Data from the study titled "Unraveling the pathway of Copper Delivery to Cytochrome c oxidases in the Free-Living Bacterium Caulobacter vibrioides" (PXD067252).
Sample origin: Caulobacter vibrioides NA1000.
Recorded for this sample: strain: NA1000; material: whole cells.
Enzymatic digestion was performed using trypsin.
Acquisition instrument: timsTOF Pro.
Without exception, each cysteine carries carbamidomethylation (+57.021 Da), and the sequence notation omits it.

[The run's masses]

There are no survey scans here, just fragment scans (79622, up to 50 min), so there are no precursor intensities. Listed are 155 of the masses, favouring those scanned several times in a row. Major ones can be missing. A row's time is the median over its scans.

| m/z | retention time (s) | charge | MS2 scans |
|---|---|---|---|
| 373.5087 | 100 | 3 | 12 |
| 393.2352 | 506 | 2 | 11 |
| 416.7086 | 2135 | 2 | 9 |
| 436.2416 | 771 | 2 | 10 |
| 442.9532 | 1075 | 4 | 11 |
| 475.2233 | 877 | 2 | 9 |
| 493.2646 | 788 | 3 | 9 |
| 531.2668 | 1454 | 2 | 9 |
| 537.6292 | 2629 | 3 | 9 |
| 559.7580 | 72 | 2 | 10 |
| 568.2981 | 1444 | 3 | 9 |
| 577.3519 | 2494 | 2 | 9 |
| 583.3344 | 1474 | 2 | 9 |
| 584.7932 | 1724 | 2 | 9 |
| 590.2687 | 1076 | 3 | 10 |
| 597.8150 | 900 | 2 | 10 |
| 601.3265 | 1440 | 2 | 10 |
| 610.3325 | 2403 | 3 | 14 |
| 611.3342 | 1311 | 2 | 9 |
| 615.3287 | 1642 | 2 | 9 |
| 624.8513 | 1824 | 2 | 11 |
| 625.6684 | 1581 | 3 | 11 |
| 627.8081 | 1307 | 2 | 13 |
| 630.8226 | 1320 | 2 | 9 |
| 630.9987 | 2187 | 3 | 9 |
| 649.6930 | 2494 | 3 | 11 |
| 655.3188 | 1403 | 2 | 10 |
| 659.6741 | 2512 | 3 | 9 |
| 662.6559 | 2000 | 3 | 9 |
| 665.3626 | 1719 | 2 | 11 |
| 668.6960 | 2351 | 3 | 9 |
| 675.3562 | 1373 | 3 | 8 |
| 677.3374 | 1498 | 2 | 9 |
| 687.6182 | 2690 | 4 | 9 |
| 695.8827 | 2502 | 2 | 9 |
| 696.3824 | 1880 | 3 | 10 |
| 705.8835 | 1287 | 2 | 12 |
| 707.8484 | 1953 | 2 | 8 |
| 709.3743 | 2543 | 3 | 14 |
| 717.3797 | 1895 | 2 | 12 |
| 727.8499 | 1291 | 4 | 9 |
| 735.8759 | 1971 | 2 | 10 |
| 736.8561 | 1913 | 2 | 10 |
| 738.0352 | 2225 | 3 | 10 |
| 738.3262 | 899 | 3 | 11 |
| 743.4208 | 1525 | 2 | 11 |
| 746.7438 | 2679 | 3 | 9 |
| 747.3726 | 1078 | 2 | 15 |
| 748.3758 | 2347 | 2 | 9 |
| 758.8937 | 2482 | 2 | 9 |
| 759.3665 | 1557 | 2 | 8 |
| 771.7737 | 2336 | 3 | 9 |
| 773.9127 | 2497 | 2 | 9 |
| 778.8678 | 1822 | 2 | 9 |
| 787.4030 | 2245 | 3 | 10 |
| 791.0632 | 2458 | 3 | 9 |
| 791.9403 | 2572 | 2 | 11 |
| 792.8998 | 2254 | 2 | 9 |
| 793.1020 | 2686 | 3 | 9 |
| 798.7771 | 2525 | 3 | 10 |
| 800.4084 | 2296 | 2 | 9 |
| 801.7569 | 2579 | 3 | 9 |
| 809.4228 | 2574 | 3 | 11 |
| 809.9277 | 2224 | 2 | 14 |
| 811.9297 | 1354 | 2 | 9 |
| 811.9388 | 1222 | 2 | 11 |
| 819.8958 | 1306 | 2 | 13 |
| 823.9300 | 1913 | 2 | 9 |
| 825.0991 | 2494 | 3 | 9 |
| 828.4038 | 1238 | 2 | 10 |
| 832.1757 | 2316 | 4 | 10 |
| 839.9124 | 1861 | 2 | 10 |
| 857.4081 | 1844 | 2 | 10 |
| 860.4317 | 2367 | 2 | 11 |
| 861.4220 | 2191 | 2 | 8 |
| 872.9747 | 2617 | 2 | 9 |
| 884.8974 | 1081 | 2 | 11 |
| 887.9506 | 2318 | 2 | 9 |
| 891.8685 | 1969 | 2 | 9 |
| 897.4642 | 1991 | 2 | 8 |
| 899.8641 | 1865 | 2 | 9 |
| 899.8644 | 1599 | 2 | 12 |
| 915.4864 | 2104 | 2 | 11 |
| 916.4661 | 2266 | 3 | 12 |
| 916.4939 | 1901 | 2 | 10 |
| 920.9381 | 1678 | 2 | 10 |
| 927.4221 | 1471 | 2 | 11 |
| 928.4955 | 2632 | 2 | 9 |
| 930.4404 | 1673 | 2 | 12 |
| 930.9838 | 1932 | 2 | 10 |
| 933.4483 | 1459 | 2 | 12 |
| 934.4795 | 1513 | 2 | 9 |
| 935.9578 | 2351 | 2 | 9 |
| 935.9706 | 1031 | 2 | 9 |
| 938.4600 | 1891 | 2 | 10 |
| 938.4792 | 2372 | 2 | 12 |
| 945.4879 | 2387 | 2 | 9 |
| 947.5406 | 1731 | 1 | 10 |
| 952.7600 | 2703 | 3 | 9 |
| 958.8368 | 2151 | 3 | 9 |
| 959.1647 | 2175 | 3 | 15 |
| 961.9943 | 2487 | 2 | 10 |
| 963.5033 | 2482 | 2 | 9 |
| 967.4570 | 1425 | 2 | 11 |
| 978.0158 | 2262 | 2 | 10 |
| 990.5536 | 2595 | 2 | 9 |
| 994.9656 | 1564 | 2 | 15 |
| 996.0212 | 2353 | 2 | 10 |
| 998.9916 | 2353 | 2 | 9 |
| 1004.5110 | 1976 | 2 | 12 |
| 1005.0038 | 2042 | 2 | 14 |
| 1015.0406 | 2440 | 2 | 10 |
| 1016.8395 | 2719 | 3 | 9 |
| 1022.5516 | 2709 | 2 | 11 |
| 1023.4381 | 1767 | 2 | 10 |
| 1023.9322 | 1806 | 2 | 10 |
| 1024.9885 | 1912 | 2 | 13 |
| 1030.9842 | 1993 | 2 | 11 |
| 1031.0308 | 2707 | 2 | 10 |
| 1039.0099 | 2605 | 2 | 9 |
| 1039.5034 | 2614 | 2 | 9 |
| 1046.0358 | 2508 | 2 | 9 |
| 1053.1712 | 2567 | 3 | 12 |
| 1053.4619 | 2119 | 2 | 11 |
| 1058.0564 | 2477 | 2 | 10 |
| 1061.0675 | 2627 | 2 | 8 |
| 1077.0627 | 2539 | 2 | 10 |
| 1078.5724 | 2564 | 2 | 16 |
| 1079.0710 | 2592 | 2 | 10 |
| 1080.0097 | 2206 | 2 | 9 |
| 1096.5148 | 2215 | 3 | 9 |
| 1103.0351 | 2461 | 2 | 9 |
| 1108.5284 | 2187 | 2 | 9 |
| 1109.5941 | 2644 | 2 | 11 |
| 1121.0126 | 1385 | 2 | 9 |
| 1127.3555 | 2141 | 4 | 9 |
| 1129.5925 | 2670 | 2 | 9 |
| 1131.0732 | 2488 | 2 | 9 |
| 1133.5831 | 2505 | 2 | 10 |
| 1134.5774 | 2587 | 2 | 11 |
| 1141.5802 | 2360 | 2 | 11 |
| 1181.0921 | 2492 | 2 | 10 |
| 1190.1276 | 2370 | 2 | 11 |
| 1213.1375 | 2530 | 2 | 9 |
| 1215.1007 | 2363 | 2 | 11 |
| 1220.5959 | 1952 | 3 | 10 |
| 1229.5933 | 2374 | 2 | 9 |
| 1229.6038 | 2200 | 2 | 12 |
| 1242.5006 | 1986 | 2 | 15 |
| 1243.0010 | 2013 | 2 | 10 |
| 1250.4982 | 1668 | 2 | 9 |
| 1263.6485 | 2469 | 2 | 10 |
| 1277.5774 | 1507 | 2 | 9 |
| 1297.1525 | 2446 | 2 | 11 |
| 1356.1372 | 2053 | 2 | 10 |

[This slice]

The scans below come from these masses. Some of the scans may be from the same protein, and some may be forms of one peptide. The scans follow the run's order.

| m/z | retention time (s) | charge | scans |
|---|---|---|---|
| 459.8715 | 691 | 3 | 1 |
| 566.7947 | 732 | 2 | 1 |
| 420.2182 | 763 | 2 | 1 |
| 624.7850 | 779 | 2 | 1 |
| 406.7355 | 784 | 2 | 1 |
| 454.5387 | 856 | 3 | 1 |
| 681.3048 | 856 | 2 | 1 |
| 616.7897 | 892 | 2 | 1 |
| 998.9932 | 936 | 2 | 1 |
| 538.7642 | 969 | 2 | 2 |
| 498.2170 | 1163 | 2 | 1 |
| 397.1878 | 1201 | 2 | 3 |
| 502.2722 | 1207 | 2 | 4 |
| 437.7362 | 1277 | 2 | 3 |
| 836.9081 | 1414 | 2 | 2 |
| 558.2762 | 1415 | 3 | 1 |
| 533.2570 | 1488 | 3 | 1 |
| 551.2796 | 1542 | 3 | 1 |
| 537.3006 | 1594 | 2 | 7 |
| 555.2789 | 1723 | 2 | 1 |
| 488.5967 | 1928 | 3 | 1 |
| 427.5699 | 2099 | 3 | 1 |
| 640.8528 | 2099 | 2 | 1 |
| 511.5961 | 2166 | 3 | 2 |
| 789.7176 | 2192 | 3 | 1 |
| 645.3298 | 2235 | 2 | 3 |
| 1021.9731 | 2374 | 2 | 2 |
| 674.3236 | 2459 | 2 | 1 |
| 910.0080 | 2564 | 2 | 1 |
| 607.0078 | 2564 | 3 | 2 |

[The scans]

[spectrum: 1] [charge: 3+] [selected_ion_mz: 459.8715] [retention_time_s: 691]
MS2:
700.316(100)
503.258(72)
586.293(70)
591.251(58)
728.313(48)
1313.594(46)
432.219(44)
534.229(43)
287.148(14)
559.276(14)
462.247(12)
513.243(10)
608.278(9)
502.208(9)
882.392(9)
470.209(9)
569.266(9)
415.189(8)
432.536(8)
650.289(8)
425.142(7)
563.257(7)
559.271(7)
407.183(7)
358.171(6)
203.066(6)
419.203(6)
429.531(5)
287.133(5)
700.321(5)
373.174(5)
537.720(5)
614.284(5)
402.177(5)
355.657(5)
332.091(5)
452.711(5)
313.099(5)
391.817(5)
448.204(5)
Fragment annotation:
ion	m/z
a6	700.316
y5	503.258
y6-CH4SO	586.293
b5	591.251
b6	728.313
y4	432.219
b4	534.229
b2-NH3	287.148
b9++	502.208
y4-NH3	415.189
y6	650.289
DDGH internal	425.142
a5	563.257
y3-NH3	358.171
b3	419.203
y2-NH3	287.133
b10++	537.720
b3-NH3	402.177
b6-H2O++	355.657
Sequences that fit:
* FRDDGHM(+15.99)AGAER (almost certain, 99%)
Protein: Methyl-accepting chemotaxis protein McpM (CC_2317, Q9A5Y0)

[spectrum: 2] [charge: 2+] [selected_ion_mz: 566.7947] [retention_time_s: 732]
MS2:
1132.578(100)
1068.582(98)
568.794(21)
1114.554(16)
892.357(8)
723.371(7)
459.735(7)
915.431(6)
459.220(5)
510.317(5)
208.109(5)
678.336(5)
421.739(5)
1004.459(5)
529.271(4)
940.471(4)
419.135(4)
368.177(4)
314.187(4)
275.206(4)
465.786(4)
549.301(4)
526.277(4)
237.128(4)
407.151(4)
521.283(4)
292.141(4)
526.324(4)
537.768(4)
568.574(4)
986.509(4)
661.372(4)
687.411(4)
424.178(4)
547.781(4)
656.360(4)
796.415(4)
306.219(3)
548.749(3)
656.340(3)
Fragment annotation:
ion	m/z
precursor	1132.578
b9	915.431
y5-H2O	459.220
b6	656.360
Sequences that fit:
* RPLAAM(+15.99)SDGAK (about even, 60%)
Protein: histidine kinase (CCNA_01352, A0A0H3C728), if the peptide is right

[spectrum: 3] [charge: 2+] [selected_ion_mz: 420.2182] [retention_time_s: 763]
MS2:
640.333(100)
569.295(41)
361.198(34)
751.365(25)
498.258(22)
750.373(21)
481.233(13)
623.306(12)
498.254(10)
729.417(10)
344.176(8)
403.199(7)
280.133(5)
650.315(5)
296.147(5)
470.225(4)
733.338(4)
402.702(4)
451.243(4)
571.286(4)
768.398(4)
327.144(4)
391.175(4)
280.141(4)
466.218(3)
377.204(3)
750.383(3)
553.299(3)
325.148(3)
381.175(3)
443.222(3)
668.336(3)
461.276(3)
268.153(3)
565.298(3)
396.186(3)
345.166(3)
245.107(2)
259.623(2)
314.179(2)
Fragment annotation:
ion	m/z
y5	640.333
y4	569.295
y2	361.198
y6-NH3	751.365
y3	498.258
y3-NH3	481.233
y5-NH3	623.306
y2-NH3	344.176
y6	768.398
AAH internal	280.141
AAHW internal	466.218
b4-NH3	325.148
Sequences that fit:
* AQAAHWR (almost certain, 99%)
Protein: Methyl-accepting chemotaxis protein McpM (CC_2317, Q9A5Y0)

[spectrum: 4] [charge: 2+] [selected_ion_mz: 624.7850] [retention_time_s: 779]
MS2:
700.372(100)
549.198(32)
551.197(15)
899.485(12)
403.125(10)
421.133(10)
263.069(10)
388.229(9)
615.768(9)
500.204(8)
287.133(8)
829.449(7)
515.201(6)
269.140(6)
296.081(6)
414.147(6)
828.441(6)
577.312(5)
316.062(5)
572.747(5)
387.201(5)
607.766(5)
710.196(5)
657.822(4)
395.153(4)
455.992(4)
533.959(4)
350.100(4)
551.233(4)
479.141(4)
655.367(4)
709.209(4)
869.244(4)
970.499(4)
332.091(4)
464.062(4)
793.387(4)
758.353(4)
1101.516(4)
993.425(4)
Fragment annotation:
ion	m/z
y7	700.372
b5	549.198
y9	899.485
b4-H2O	403.125
b4	421.133
b2	263.069
y4	388.229
SAQ internal	287.133
y8	828.441
b3	350.100
b3-H2O	332.091
y11	1101.516
Sequences that fit:
* M(+15.99)DSAQPNTAAAR (almost certain, 99%)
Protein: DUF962 domain-containing protein (CCNA_03266, A0A0H3CEF9)

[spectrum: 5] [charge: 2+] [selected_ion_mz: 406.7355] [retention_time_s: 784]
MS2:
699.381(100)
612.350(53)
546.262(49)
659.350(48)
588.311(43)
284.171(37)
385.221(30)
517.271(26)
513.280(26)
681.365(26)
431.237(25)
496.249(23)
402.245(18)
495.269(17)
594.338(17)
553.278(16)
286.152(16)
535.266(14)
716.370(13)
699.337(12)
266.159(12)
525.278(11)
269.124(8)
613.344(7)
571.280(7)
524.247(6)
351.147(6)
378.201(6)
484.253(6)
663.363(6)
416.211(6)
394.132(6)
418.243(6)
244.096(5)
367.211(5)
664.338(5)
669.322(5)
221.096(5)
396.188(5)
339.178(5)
Fragment annotation:
ion	m/z
y6	699.381
y5	612.350
y2	284.171
y3	385.221
y4	513.280
y6-H2O	681.365
y4-NH3	496.249
y4-H2O	495.269
y5-H2O	594.338
y3-H2O	367.211
Sequences that fit:
* LSVQTHK (almost certain, 99%)
Protein: 7-carboxy-7-deazaguanine synthase (queE, Q9A3P3)

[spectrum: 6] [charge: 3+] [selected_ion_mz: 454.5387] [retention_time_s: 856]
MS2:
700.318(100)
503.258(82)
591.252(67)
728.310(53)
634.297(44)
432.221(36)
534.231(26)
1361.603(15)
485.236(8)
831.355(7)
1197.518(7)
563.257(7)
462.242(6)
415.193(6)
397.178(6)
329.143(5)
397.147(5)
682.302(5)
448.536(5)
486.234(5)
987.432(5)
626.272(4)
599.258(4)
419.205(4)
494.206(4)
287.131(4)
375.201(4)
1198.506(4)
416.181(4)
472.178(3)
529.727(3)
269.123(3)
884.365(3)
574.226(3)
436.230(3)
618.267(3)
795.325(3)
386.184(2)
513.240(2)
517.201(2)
Compared with scan 1, this peptide measures about 16.00 Da lighter. Shared peaks include that scan's b3, b4, b5, b6, y4 and y5. Moved by the same mass, divided by the ion's charge: that scan's b9++ to 494.206, b10++ to 529.727, y6 to 634.297.
Fragment annotation:
ion	m/z
a6	700.318
y5	503.258
b5	591.252
b6	728.310
y6	634.297
y4	432.221
b4	534.231
precursor	1361.603
y11-NH3	1197.518
a5	563.257
y4-NH3	415.193
AGAE internal	329.143
precursor-H2O+++	448.536
y5-NH3	486.234
y11-NH3++	599.258
b3	419.205
b9++	494.206
y3	375.201
b10++	529.727
b5-NH3	574.226
y7++	386.184
b4-NH3	517.201
Sequences that fit:
* FRDDGHMAGAER (almost certain, 99%)
Protein: Methyl-accepting chemotaxis protein McpM (CC_2317, Q9A5Y0)

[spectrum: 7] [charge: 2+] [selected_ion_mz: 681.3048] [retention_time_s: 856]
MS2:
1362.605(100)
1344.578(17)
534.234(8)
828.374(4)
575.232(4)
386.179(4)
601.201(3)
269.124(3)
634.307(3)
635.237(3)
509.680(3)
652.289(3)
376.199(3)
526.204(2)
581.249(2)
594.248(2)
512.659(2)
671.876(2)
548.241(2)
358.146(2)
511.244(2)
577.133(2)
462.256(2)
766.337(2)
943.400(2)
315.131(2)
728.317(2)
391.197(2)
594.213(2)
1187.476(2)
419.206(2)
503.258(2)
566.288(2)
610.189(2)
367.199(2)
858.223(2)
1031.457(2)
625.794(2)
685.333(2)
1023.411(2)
Same neutral mass as scan 6, in a different charge state and at about the same time. Shared peaks include that scan's b3, b4, b6, y5, y6 and y7++.
Fragment annotation:
ion	m/z
b4	534.234
y8	828.374
y7++	386.179
y6	634.307
b11++	594.248
y9	943.400
b6	728.317
b11	1187.476
b3	419.206
y5	503.258
Sequences that fit:
* FRDDGHMAGAER (highly likely, 90%)
Protein: Methyl-accepting chemotaxis protein McpM (CC_2317, Q9A5Y0)

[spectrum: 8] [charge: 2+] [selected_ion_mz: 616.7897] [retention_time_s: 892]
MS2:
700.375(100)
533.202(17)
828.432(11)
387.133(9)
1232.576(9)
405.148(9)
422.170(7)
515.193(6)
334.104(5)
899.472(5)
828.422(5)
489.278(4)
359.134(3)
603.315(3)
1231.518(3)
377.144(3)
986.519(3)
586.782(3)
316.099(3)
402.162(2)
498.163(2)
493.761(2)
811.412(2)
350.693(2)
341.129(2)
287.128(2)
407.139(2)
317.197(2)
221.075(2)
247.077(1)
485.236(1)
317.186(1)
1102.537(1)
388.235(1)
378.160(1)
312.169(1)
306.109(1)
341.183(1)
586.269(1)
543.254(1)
Against scan 4, the neutral mass is about 15.99 Da lighter. The peaks in common include that scan's y4, y7, y8 and y9. Moved by the same mass: scan 4's b2 to 247.077, b3 to 334.104, b4 to 405.148, b5 to 533.202.
Fragment annotation:
ion	m/z
y7	700.375
b5	533.202
y8	828.432
b4-H2O	387.133
precursor	1232.576
b4	405.148
b5-H2O	515.193
b3	334.104
y9	899.472
y5	489.278
y6	603.315
y10	986.519
b3-H2O	316.099
DSAQ internal	402.162
y10++	493.761
y8-NH3	811.412
y7++	350.693
y3	317.197
b2	247.077
y10-NH3++	485.236
y4	388.235
a3	306.109
Sequences that fit:
* MDSAQPNTAAAR (almost certain, 99%)
Protein: DUF962 domain-containing protein (CCNA_03266, A0A0H3CEF9)

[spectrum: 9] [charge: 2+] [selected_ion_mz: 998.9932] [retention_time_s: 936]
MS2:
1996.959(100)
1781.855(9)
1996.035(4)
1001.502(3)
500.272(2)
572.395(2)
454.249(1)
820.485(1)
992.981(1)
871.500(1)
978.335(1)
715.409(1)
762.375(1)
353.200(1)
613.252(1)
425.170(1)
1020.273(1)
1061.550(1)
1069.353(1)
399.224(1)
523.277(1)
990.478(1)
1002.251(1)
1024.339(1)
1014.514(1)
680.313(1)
Fragment annotation:
ion	m/z
precursor	1996.959
y16	1781.855
y4	454.249
y10	1061.550
precursor-NH3++	990.478
Sequences that fit:
* SQPTHQEQPAENPVHAAR (about even, 60%)
Protein: Methyl-accepting chemotaxis protein McpM (CC_2317, Q9A5Y0), if the peptide is right

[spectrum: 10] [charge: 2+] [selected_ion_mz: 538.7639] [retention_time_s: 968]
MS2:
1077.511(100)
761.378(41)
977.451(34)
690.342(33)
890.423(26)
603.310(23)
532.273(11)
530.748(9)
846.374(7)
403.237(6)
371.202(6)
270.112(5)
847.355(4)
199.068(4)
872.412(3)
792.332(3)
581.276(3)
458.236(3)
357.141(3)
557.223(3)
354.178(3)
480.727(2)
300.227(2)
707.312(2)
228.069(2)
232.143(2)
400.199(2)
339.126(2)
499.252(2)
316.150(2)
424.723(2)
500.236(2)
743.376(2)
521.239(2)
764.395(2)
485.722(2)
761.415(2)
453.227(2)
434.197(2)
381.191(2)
Fragment annotation:
ion	m/z
y7	761.378
y9	977.451
y6	690.342
y8	890.423
y5	603.310
y4	532.273
y8-H2O	872.412
b3	316.150
y7-H2O	743.376
y7++	381.191
Sequences that fit:
* VSEASAEVER (almost certain, 99%)
Protein: Methyl-accepting chemotaxis protein McpM (CC_2317, Q9A5Y0)
Further peaks fit a co-eluting peptide: RVDSWSDGR (2+, m/z 539.26): y2 232.143, b3 371.202, y4 434.197, b4 458.236, y6 707.312, b7 846.374

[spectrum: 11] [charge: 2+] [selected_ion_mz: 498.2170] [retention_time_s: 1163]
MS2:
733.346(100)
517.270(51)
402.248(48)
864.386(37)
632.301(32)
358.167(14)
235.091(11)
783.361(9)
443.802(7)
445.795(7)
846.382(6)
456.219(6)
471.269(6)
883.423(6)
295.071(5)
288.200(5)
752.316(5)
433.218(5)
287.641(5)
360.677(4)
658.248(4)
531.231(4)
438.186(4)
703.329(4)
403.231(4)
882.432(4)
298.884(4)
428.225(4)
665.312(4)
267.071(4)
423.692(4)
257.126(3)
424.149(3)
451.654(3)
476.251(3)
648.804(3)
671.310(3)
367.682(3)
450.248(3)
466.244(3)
Fragment annotation:
ion	m/z
y6	733.346
y4	517.270
y3	402.248
y7	864.386
y5	632.301
y6-H2O++	358.167
a2	235.091
y7-H2O	846.382
y2	288.200
y7-H2O++	423.692
Sequences that fit:
* MMTDN(+0.98)NIR (more likely than not, 75%)
* MMTDNN(+0.98)IR (less likely, 25%)
Protein: Thiol:disulfide interchange protein dsbA (CCNA_00379, A0A0H3C562)

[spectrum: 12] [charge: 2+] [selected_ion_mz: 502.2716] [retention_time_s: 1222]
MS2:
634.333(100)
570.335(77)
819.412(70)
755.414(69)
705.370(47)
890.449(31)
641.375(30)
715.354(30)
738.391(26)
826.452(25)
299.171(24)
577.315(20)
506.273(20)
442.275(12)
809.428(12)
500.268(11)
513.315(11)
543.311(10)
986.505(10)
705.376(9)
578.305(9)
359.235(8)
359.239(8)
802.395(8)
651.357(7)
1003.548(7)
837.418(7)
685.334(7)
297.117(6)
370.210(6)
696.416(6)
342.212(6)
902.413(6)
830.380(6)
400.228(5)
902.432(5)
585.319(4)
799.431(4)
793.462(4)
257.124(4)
Fragment annotation:
ion	m/z
y6	634.333
y6-CH4SO	570.335
y8	819.412
y8-CH4SO	755.414
y7	705.370
y9	890.449
y7-CH4SO	641.375
y9-CH4SO	826.452
b3	299.171
y5	577.315
y4	506.273
y4-CH4SO	442.275
y5-CH4SO	513.315
y3	359.239
b4	370.210
y3-NH3	342.212
ANA internal	257.124
Sequences that fit:
* LANAGAM(+15.99)LAR (almost certain, 99%)
Protein: Thiol:disulfide interchange protein dsbA (CCNA_00379, A0A0H3C562)

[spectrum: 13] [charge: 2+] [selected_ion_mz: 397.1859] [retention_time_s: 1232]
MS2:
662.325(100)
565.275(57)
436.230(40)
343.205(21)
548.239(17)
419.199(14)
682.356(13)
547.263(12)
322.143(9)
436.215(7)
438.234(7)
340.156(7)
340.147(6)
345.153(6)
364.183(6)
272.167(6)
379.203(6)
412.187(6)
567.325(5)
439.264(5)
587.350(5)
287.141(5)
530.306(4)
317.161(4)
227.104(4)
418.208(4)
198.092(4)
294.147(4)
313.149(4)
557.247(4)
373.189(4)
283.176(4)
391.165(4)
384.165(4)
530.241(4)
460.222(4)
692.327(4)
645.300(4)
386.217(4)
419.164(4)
Fragment annotation:
ion	m/z
y6	662.325
y5	565.275
y4	436.230
y5-NH3	548.239
y4-NH3	419.199
y5-H2O	547.263
y3	379.203
PE internal	227.104
y6-NH3	645.300
Sequences that fit:
* MPEGGFR (almost certain, 99%)
Protein: histidine kinase (CCNA_01352, A0A0H3C728)

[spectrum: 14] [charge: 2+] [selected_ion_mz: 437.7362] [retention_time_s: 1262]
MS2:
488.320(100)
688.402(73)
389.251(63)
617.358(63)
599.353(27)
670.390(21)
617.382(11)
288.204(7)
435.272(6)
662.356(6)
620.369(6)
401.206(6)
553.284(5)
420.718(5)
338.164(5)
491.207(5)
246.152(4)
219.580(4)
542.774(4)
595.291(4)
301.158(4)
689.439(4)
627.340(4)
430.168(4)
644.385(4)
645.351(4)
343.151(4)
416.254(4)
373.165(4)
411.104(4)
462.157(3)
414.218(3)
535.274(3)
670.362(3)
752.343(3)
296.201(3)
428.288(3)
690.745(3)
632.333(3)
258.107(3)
Fragment annotation:
ion	m/z
y4	488.320
y6	688.402
y3	389.251
y5	617.358
y5-H2O	599.353
y6-H2O	670.390
y2	288.204
AEVT internal	401.206
b3	258.107
Sequences that fit:
* GEAEVTLR (almost certain, 99%)
Protein: histidine kinase (CCNA_01352, A0A0H3C728)

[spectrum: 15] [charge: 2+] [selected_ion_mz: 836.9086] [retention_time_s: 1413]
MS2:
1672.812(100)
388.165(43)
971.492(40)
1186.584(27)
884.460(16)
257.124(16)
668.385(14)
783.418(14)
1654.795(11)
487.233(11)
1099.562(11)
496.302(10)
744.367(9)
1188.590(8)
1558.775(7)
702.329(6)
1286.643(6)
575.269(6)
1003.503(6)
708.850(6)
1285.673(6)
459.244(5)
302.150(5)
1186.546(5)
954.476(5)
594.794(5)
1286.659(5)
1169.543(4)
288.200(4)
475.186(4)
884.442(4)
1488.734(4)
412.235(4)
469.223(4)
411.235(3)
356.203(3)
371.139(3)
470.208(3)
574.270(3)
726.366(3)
Fragment annotation:
ion	m/z
precursor	1672.812
b4	388.165
y9	971.492
y11	1186.584
y8	884.460
b3	257.124
y6	668.385
y7	783.418
b5	487.233
y10	1099.562
y4	496.302
y14++	744.367
y15	1558.775
b7	702.329
y13++	708.850
y12	1285.673
y9-NH3	954.476
y11-NH3	1169.543
y2	288.200
b5-H2O	469.223
b4-NH3	371.139
b5-NH3	470.208
b6	574.270
Sequences that fit:
* NAAMVSQSTDATHALR (almost certain, 99%)
Protein: Methyl-accepting chemotaxis protein McpM (CC_2317, Q9A5Y0)

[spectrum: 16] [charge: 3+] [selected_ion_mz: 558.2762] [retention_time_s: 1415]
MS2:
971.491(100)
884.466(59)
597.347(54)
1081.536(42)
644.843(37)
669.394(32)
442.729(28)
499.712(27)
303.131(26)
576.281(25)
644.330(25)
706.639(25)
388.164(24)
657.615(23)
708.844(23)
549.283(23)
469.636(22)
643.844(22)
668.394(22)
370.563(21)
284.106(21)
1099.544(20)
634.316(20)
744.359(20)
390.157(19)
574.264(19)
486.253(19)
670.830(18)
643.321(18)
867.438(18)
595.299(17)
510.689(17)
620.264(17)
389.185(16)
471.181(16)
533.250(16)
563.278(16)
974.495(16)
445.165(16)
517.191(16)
The same neutral mass as scan 15, in a different charge state and at about the same time. The peaks in common include scan 15's b4, b6, y6, y8, y9, y10, y13++ and y14++.
Fragment annotation:
ion	m/z
y9	971.491
y8	884.466
y5	597.347
y10-H2O	1081.536
y8++	442.729
SQS internal	303.131
b4	388.164
y13++	708.844
y6	668.394
y10	1099.544
y12-H2O++	634.316
y14++	744.359
b6	574.264
y9++	486.253
y12++	643.321
y8-NH3	867.438
AMVS internal	389.185
Sequences that fit:
* NAAMVSQSTDATHALR (almost certain, 99%)
Protein: Methyl-accepting chemotaxis protein McpM (CC_2317, Q9A5Y0)

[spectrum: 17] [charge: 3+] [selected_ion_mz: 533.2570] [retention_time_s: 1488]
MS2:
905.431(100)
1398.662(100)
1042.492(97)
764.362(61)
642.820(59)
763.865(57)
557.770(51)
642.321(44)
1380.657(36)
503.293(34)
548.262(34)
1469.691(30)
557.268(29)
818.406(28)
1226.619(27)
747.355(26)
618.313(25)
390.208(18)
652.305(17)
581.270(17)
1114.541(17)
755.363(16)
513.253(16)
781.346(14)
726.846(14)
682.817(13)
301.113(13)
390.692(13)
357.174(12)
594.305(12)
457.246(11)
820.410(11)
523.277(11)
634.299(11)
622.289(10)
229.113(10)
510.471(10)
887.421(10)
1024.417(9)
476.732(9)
Fragment annotation:
ion	m/z
y8	905.431
y13	1398.662
y9	1042.492
y15++ isotope	764.362
y12++ isotope	642.820
y15++	763.865
y12++	642.321
y13-H2O	1380.657
y4	503.293
y10-H2O++	548.262
y14	1469.691
y10++	557.268
y7	818.406
y11	1226.619
y6	747.355
y5	618.313
y3	390.208
y15-NH3++	755.363
y14-NH3++	726.846
GADG internal	301.113
b9++	390.692
y8-H2O	887.421
Sequences that fit:
* AGADGIAHSAEDLSQR (almost certain, 99%)
Protein: Methyl-accepting chemotaxis protein McpM (CC_2317, Q9A5Y0)

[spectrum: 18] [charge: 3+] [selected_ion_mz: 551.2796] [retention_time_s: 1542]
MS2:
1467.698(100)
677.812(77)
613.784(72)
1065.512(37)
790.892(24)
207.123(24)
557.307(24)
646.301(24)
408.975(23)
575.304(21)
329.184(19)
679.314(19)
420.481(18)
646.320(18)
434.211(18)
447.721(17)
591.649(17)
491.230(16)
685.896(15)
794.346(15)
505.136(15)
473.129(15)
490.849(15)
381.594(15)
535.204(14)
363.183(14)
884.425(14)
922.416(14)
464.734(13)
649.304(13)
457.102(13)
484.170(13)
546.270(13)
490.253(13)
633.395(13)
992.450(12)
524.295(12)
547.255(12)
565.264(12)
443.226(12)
Fragment annotation:
ion	m/z
y14	1467.698
y13++	677.812
y11++	613.784
y10-CH4SO	1065.512
y15++	790.892
y5-CH4SO	557.307
y12++	649.304
y4-H2O	546.270
y9	992.450
y4-NH3	547.255
y10++	565.264
Sequences that fit:
* ALIGAPHAQGDGEM(+15.99)LR (highly likely, 90%)
Protein: histidine kinase (CCNA_01352, A0A0H3C728)

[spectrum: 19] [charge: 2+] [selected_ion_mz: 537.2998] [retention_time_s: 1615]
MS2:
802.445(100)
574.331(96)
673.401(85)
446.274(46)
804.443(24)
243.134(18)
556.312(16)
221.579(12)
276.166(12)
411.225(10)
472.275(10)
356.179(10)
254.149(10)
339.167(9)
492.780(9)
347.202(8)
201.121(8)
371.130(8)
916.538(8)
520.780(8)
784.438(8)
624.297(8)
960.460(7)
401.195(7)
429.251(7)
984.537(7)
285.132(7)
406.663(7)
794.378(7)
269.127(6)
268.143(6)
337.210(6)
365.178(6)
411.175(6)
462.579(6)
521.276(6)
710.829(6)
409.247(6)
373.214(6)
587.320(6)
Fragment annotation:
ion	m/z
y7	802.445
y5	574.331
y6	673.401
y4	446.274
LE internal	243.134
y2	276.166
b3-H2O	254.149
y9-H2O++	492.780
y3	347.202
y7-H2O	784.438
y4-NH3	429.251
y9-H2O	984.537
y6++	337.210
Sequences that fit:
* ASLEVQVATR (almost certain, 99%)
Protein: histidine kinase (CCNA_01352, A0A0H3C728)

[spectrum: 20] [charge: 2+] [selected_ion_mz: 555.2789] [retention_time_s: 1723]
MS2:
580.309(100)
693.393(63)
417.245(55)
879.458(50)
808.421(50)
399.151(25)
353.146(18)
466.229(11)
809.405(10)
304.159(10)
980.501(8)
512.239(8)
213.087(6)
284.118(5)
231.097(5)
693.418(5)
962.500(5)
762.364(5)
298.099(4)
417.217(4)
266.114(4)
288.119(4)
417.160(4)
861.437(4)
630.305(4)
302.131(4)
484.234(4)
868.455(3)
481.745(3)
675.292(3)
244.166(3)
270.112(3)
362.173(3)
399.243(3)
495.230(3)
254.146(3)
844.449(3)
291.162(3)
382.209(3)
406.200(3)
Fragment annotation:
ion	m/z
y4	580.309
y5	693.393
y3	417.245
y7	879.458
y6	808.421
b4-H2O	399.151
y2	304.159
y8	980.501
b5-H2O	512.239
b2-H2O	213.087
b2	231.097
y8-H2O	962.500
TAD internal	288.119
b4	417.160
y7-H2O	861.437
b3	302.131
y8-H2O++	481.745
b6-H2O	675.292
YLE internal	406.200
Sequences that fit:
* ETADLYLER (almost certain, 99%)
Protein: histidine kinase (CCNA_01352, A0A0H3C728)

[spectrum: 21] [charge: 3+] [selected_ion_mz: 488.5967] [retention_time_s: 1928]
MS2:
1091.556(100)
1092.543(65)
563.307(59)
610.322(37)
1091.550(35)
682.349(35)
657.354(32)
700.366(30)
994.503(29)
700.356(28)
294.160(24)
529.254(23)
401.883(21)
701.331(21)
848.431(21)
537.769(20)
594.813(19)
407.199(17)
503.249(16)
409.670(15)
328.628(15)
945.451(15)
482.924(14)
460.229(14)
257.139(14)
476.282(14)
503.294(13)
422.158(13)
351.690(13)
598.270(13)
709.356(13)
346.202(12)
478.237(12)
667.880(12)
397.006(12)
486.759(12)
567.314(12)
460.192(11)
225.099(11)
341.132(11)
Fragment annotation: nothing assigned
Sequences that fit: no confident match

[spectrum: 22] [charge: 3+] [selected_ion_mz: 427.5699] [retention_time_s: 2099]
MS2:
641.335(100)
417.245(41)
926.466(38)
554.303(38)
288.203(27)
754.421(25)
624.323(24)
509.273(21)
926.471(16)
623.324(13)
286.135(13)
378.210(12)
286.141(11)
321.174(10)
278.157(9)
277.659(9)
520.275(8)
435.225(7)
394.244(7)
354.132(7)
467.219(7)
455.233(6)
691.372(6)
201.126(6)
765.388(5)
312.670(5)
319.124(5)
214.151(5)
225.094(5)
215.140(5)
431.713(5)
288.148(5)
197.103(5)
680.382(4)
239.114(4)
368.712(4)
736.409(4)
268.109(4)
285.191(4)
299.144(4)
Fragment annotation:
ion	m/z
y5	641.335
y3	417.245
y4	554.303
y2	288.203
y6	754.421
b5-H2O	509.273
y8	926.471
y5-H2O	623.324
LGD internal	286.141
y5++	321.174
y4++	277.659
y9++	520.275
y7++	435.225
b4-H2O	394.244
a2	214.151
y6-H2O++	368.712
y6-H2O	736.409
Sequences that fit:
* QLLGDISHELR (almost certain, 99%)
Protein: histidine kinase (CCNA_01352, A0A0H3C728)

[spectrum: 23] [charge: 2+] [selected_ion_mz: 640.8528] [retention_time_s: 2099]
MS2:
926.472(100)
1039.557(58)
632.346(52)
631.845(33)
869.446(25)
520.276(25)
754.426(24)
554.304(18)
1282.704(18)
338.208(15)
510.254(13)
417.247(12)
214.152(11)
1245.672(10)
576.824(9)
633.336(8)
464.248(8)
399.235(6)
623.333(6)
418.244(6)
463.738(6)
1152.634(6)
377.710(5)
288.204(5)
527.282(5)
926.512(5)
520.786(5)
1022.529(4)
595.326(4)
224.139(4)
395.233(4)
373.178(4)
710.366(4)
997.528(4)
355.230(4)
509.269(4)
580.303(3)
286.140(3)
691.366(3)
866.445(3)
Same neutral mass as scan 22, in a different charge state and at about the same time. Recurring here: that scan's y2, y3, y4, y6, y8 and y9++.
Fragment annotation:
ion	m/z
y8	926.472
y9	1039.557
precursor-NH3++	632.346
precursor-H2O++	631.845
y7	869.446
y9++	520.276
y6	754.426
y4	554.304
b3-NH3	338.208
b5-NH3	510.254
y3	417.247
a2	214.152
y10++	576.824
y3-H2O	399.235
b6-NH3	623.333
y8++	463.738
y10	1152.634
y6++	377.710
y2	288.204
b5	527.282
y9-NH3	1022.529
b2-H2O	224.139
b4-NH3	395.233
b7-NH3	710.366
b3	355.230
b5-H2O	509.269
LGD internal	286.140
Sequences that fit:
* QLLGDISHELR (almost certain, 99%)
Protein: histidine kinase (CCNA_01352, A0A0H3C728)

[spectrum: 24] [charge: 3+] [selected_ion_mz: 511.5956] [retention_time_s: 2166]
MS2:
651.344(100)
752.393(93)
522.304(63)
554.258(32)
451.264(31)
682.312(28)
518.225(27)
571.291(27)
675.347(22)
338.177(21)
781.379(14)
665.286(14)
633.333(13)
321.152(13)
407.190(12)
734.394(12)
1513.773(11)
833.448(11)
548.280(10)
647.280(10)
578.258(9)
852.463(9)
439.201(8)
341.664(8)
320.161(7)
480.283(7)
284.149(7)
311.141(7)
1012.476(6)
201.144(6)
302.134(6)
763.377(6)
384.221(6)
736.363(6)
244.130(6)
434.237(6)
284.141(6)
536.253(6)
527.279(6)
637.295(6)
Fragment annotation:
ion	m/z
y5	651.344
y6	752.393
y4	522.304
b4	554.258
y3	451.264
b5	682.312
y2	338.177
b6	781.379
b5-NH3	665.286
y5-H2O	633.333
y2-NH3	321.152
b3	407.190
y6-H2O	734.394
y7-H2O	833.448
b5++	341.664
TEA internal	302.134
b6-H2O	763.377
b2	244.130
y3-NH3	434.237
b4-H2O	536.253
Sequences that fit:
* DKYFQVTEALYR (almost certain, 99%)
Protein: Thiol:disulfide interchange protein dsbA (CCNA_00379, A0A0H3C562)

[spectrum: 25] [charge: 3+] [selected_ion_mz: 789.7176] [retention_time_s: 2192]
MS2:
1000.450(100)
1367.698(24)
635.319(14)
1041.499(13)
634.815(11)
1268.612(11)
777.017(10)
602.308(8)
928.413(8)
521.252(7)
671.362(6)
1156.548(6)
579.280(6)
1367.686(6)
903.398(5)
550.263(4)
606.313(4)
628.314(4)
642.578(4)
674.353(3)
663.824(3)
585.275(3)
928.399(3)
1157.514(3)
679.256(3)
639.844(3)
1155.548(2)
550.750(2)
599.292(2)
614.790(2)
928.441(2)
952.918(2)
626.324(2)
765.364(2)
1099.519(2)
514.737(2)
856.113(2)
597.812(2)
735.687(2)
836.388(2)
Fragment annotation:
ion	m/z
y9	1000.450
b14	1367.698
b13++ isotope	635.319
b10	1041.499
b13++	634.815
b13	1268.612
y5	602.308
b9	928.413
b10++	521.252
y11	1156.548
y8	903.398
y10++	550.263
b12++	606.313
y13++	663.824
y5-NH3	585.275
y10	1099.519
Sequences that fit:
* YSHPGGTVEIVAGVPDDAPGSWR (highly likely, 90%)
Protein: histidine kinase (CCNA_01352, A0A0H3C728)

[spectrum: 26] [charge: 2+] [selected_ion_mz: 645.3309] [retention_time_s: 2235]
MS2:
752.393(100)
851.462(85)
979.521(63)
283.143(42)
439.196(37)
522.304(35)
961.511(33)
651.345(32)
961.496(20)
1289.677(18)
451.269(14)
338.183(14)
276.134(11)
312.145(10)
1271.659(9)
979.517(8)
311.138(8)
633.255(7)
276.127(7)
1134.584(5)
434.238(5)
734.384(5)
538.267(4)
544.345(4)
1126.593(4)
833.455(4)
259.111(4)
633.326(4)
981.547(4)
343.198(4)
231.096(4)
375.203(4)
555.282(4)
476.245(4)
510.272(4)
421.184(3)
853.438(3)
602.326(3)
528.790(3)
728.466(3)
Compared with scan 24, this peptide measures about 243.12 Da lighter. Shared peaks include that scan's y2, y3, y4, y5 and y6. Shifted by that mass: scan 24's b4 to 311.138 (b2 here), b5 to 439.196 (b3 here), b6 to 538.267 (b4 here).
Fragment annotation:
ion	m/z
y6	752.393
y7	851.462
y8	979.521
a2	283.143
b3	439.196
y4	522.304
y8-H2O	961.511
y5	651.345
y3	451.269
y2	338.183
FQ internal	276.134
b2	311.138
y3-NH3	434.238
y6-H2O	734.384
b4	538.267
y9	1126.593
y7-H2O	833.455
TE internal	231.096
FQV internal	375.203
y9-NH3++	555.282
a4	510.272
b3-H2O	421.184
Sequences that fit:
* YFQVTEALYR (almost certain, 99%)
Protein: Thiol:disulfide interchange protein dsbA (CCNA_00379, A0A0H3C562)

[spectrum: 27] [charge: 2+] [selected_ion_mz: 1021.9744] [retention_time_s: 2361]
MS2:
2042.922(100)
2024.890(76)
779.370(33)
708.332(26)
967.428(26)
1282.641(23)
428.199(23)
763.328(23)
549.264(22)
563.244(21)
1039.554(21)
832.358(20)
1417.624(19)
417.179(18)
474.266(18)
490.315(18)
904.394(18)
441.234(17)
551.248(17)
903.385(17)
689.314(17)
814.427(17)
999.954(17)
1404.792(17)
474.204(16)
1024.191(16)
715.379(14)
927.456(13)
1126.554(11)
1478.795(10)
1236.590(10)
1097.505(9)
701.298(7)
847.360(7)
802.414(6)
Fragment annotation:
ion	m/z
precursor	2042.922
y7	779.370
y6	708.332
b7	763.328
b8-H2O	832.358
y4	474.266
b9-H2O isotope	904.394
b9-H2O	903.385
Sequences that fit:
* ADFEQATSALTEAM(+15.99)SAVER (about even, 60%)
Protein: Methyl-accepting chemotaxis protein McpM (CC_2317, Q9A5Y0), if the peptide is right

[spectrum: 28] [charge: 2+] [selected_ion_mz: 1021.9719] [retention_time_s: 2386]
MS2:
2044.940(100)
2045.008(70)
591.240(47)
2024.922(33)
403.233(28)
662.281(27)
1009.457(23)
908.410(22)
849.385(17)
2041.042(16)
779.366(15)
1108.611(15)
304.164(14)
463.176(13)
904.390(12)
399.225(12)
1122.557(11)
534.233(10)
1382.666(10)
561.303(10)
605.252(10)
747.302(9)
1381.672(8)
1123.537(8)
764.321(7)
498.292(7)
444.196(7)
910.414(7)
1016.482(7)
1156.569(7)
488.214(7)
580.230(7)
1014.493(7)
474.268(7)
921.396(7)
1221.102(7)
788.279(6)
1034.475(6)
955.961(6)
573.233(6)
Fragment annotation:
ion	m/z
b5	591.240
y3	403.233
b6	662.281
y9	1009.457
y8	908.410
y7	779.366
y2	304.164
b4	463.176
y10	1122.557
y13 isotope	1382.666
y5	561.303
y13	1381.672
b10-H2O	1016.482
y4	474.268
b9	921.396
b10	1034.475
b5-H2O	573.233
Sequences that fit:
* ADFEQATSALTEAM(+15.99)SAVER (almost certain, 99%)
Protein: Methyl-accepting chemotaxis protein McpM (CC_2317, Q9A5Y0)

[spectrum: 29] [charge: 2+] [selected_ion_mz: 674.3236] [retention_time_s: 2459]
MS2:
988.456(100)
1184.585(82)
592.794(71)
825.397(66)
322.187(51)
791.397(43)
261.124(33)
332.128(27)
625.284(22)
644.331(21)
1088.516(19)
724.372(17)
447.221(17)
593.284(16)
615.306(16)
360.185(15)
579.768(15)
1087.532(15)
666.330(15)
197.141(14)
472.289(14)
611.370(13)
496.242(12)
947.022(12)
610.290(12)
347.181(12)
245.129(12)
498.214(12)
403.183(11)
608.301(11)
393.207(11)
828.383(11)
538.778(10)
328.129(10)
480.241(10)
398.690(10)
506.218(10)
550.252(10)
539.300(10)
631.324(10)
Fragment annotation:
ion	m/z
y8	988.456
y10	1184.585
y10++	592.794
y7	825.397
y2	322.187
b2	261.124
y5	625.284
b3	360.185
y9	1087.532
b5	610.290
Sequences that fit:
* YPVYSLMGDFR (almost certain, 99%)
Protein: DUF962 domain-containing protein (CCNA_03266, A0A0H3CEF9)

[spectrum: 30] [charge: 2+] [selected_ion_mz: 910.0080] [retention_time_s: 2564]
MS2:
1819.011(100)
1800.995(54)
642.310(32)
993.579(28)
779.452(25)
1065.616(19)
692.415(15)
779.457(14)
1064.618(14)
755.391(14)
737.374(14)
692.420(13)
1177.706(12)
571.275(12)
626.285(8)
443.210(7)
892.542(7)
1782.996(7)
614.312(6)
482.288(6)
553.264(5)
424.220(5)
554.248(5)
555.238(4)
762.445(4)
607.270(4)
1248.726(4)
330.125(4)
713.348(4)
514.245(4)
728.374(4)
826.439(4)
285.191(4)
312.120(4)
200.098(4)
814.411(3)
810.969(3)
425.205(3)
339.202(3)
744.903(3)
Fragment annotation:
ion	m/z
precursor	1819.011
b6	642.310
y9	993.579
y7	779.452
y10	1064.618
b7	755.391
b7-H2O	737.374
y6	692.420
y11	1177.706
b5	571.275
y8	892.542
a6	614.312
y4	482.288
b5-H2O	553.264
b4-H2O	424.220
b5-NH3	554.248
y12	1248.726
b8	826.439
a3	285.191
b4-NH3	425.205
y14-H2O++	744.903
Sequences that fit:
* QALEEAIATLSPIAHVR (almost certain, 99%)
Protein: histidine kinase (CCNA_01352, A0A0H3C728)

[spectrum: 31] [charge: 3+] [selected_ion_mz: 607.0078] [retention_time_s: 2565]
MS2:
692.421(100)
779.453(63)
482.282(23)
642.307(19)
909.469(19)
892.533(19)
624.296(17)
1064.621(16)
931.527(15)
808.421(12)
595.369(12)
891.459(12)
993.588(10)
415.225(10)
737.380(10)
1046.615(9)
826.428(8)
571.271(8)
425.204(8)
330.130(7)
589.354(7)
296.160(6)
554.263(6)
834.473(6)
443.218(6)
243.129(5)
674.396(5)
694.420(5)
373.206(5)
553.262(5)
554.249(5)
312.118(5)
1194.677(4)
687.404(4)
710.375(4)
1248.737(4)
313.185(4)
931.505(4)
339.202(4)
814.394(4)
Same neutral mass as scan 30, at another charge and at about the same time. Recurring here: that scan's b8, y4, y6, y7, y8, y9, y10 and y12.
Fragment annotation:
ion	m/z
y6	692.421
y7	779.453
y4	482.282
b6	642.307
b9-H2O	909.469
y8	892.533
b6-H2O	624.296
y10	1064.621
b8-H2O	808.421
y5	595.369
y9	993.588
b7-H2O	737.380
y10-H2O	1046.615
b8	826.428
b5	571.271
b4-NH3	425.204
EEA internal	330.130
y11++	589.354
b3-NH3	296.160
ATLS internal	373.206
b5-H2O	553.262
b5-NH3	554.249
EEA-H2O internal	312.118
y12	1248.737
b3	313.185
Sequences that fit:
* QALEEAIATLSPIAHVR (almost certain, 99%)
Protein: histidine kinase (CCNA_01352, A0A0H3C728)

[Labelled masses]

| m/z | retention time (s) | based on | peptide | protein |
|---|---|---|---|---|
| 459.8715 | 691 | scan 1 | FRDDGHM(+15.99)AGAER | Methyl-accepting chemotaxis protein McpM (Q9A5Y0) |
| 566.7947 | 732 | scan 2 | RPLAAM(+15.99)SDGAK (uncertain) | histidine kinase (A0A0H3C728), if the peptide is right |
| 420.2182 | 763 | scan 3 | AQAAHWR | Methyl-accepting chemotaxis protein McpM (Q9A5Y0) |
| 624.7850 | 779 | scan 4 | M(+15.99)DSAQPNTAAAR | DUF962 domain-containing protein (A0A0H3CEF9) |
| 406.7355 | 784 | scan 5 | LSVQTHK | queE |
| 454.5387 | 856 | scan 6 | FRDDGHMAGAER | Methyl-accepting chemotaxis protein McpM (Q9A5Y0) |
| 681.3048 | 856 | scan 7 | FRDDGHMAGAER | Methyl-accepting chemotaxis protein McpM (Q9A5Y0) |
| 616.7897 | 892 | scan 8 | MDSAQPNTAAAR | DUF962 domain-containing protein (A0A0H3CEF9) |
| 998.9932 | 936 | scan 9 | SQPTHQEQPAENPVHAAR (uncertain) | Methyl-accepting chemotaxis protein McpM (Q9A5Y0), if the peptide is right |
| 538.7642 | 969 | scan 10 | VSEASAEVER | Methyl-accepting chemotaxis protein McpM (Q9A5Y0) |
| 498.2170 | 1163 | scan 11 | MMTDN(+0.98)NIR (site uncertain) | Thiol:disulfide interchange protein dsbA (A0A0H3C562) |
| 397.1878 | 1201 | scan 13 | MPEGGFR | histidine kinase (A0A0H3C728) |
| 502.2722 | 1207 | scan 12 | LANAGAM(+15.99)LAR | Thiol:disulfide interchange protein dsbA (A0A0H3C562) |
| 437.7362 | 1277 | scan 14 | GEAEVTLR | histidine kinase (A0A0H3C728) |
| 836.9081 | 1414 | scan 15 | NAAMVSQSTDATHALR | Methyl-accepting chemotaxis protein McpM (Q9A5Y0) |
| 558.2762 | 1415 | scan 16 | NAAMVSQSTDATHALR | Methyl-accepting chemotaxis protein McpM (Q9A5Y0) |
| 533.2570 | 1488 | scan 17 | AGADGIAHSAEDLSQR | Methyl-accepting chemotaxis protein McpM (Q9A5Y0) |
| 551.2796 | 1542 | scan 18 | ALIGAPHAQGDGEM(+15.99)LR | histidine kinase (A0A0H3C728) |
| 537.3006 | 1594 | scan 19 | ASLEVQVATR | histidine kinase (A0A0H3C728) |
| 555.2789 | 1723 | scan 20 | ETADLYLER | histidine kinase (A0A0H3C728) |
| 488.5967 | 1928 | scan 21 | unknown | - |
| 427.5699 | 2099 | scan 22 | QLLGDISHELR | histidine kinase (A0A0H3C728) |
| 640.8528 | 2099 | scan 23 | QLLGDISHELR | histidine kinase (A0A0H3C728) |
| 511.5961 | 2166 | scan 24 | DKYFQVTEALYR | Thiol:disulfide interchange protein dsbA (A0A0H3C562) |
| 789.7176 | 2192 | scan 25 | YSHPGGTVEIVAGVPDDAPGSWR | histidine kinase (A0A0H3C728) |
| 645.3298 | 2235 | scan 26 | YFQVTEALYR | Thiol:disulfide interchange protein dsbA (A0A0H3C562) |
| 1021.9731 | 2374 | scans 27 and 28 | ADFEQATSALTEAM(+15.99)SAVER | Methyl-accepting chemotaxis protein McpM (Q9A5Y0) |
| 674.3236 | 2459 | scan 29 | YPVYSLMGDFR | DUF962 domain-containing protein (A0A0H3CEF9) |
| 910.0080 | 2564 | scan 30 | QALEEAIATLSPIAHVR | histidine kinase (A0A0H3C728) |
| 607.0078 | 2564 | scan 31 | QALEEAIATLSPIAHVR | histidine kinase (A0A0H3C728) |

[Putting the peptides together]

- Scans 1, 3, 6, 7, 10, 15, 16, 17 and 28: 6 peptides of Methyl-accepting chemotaxis protein McpM (CC_2317, Q9A5Y0). These scans cover residues 97-115, 260-278, 285-300, 336-345 and 493-508 of its 555 residues. Scans 9 and 27 may belong here too.
- Scans 4, 8 and 29: 2 peptides of DUF962 domain-containing protein (CCNA_03266, A0A0H3CEF9). These scans cover residues 1-12 and 86-96 of its 108 residues.
- Scans 11, 12, 24 and 26: 4 peptides of Thiol:disulfide interchange protein dsbA (CCNA_00379, A0A0H3C562). These scans cover residues 90-99, 104-115 and 163-170 of its 204 residues.
- Scans 13, 14, 18, 19, 20, 22, 23, 25, 30 and 31: 8 peptides of histidine kinase (CCNA_01352, A0A0H3C728). These scans cover residues 72-87, 190-198, 248-254, 282-291, 311-321, 329-336, 387-403 and 439-461 of its 543 residues. Scan 2 may belong here too.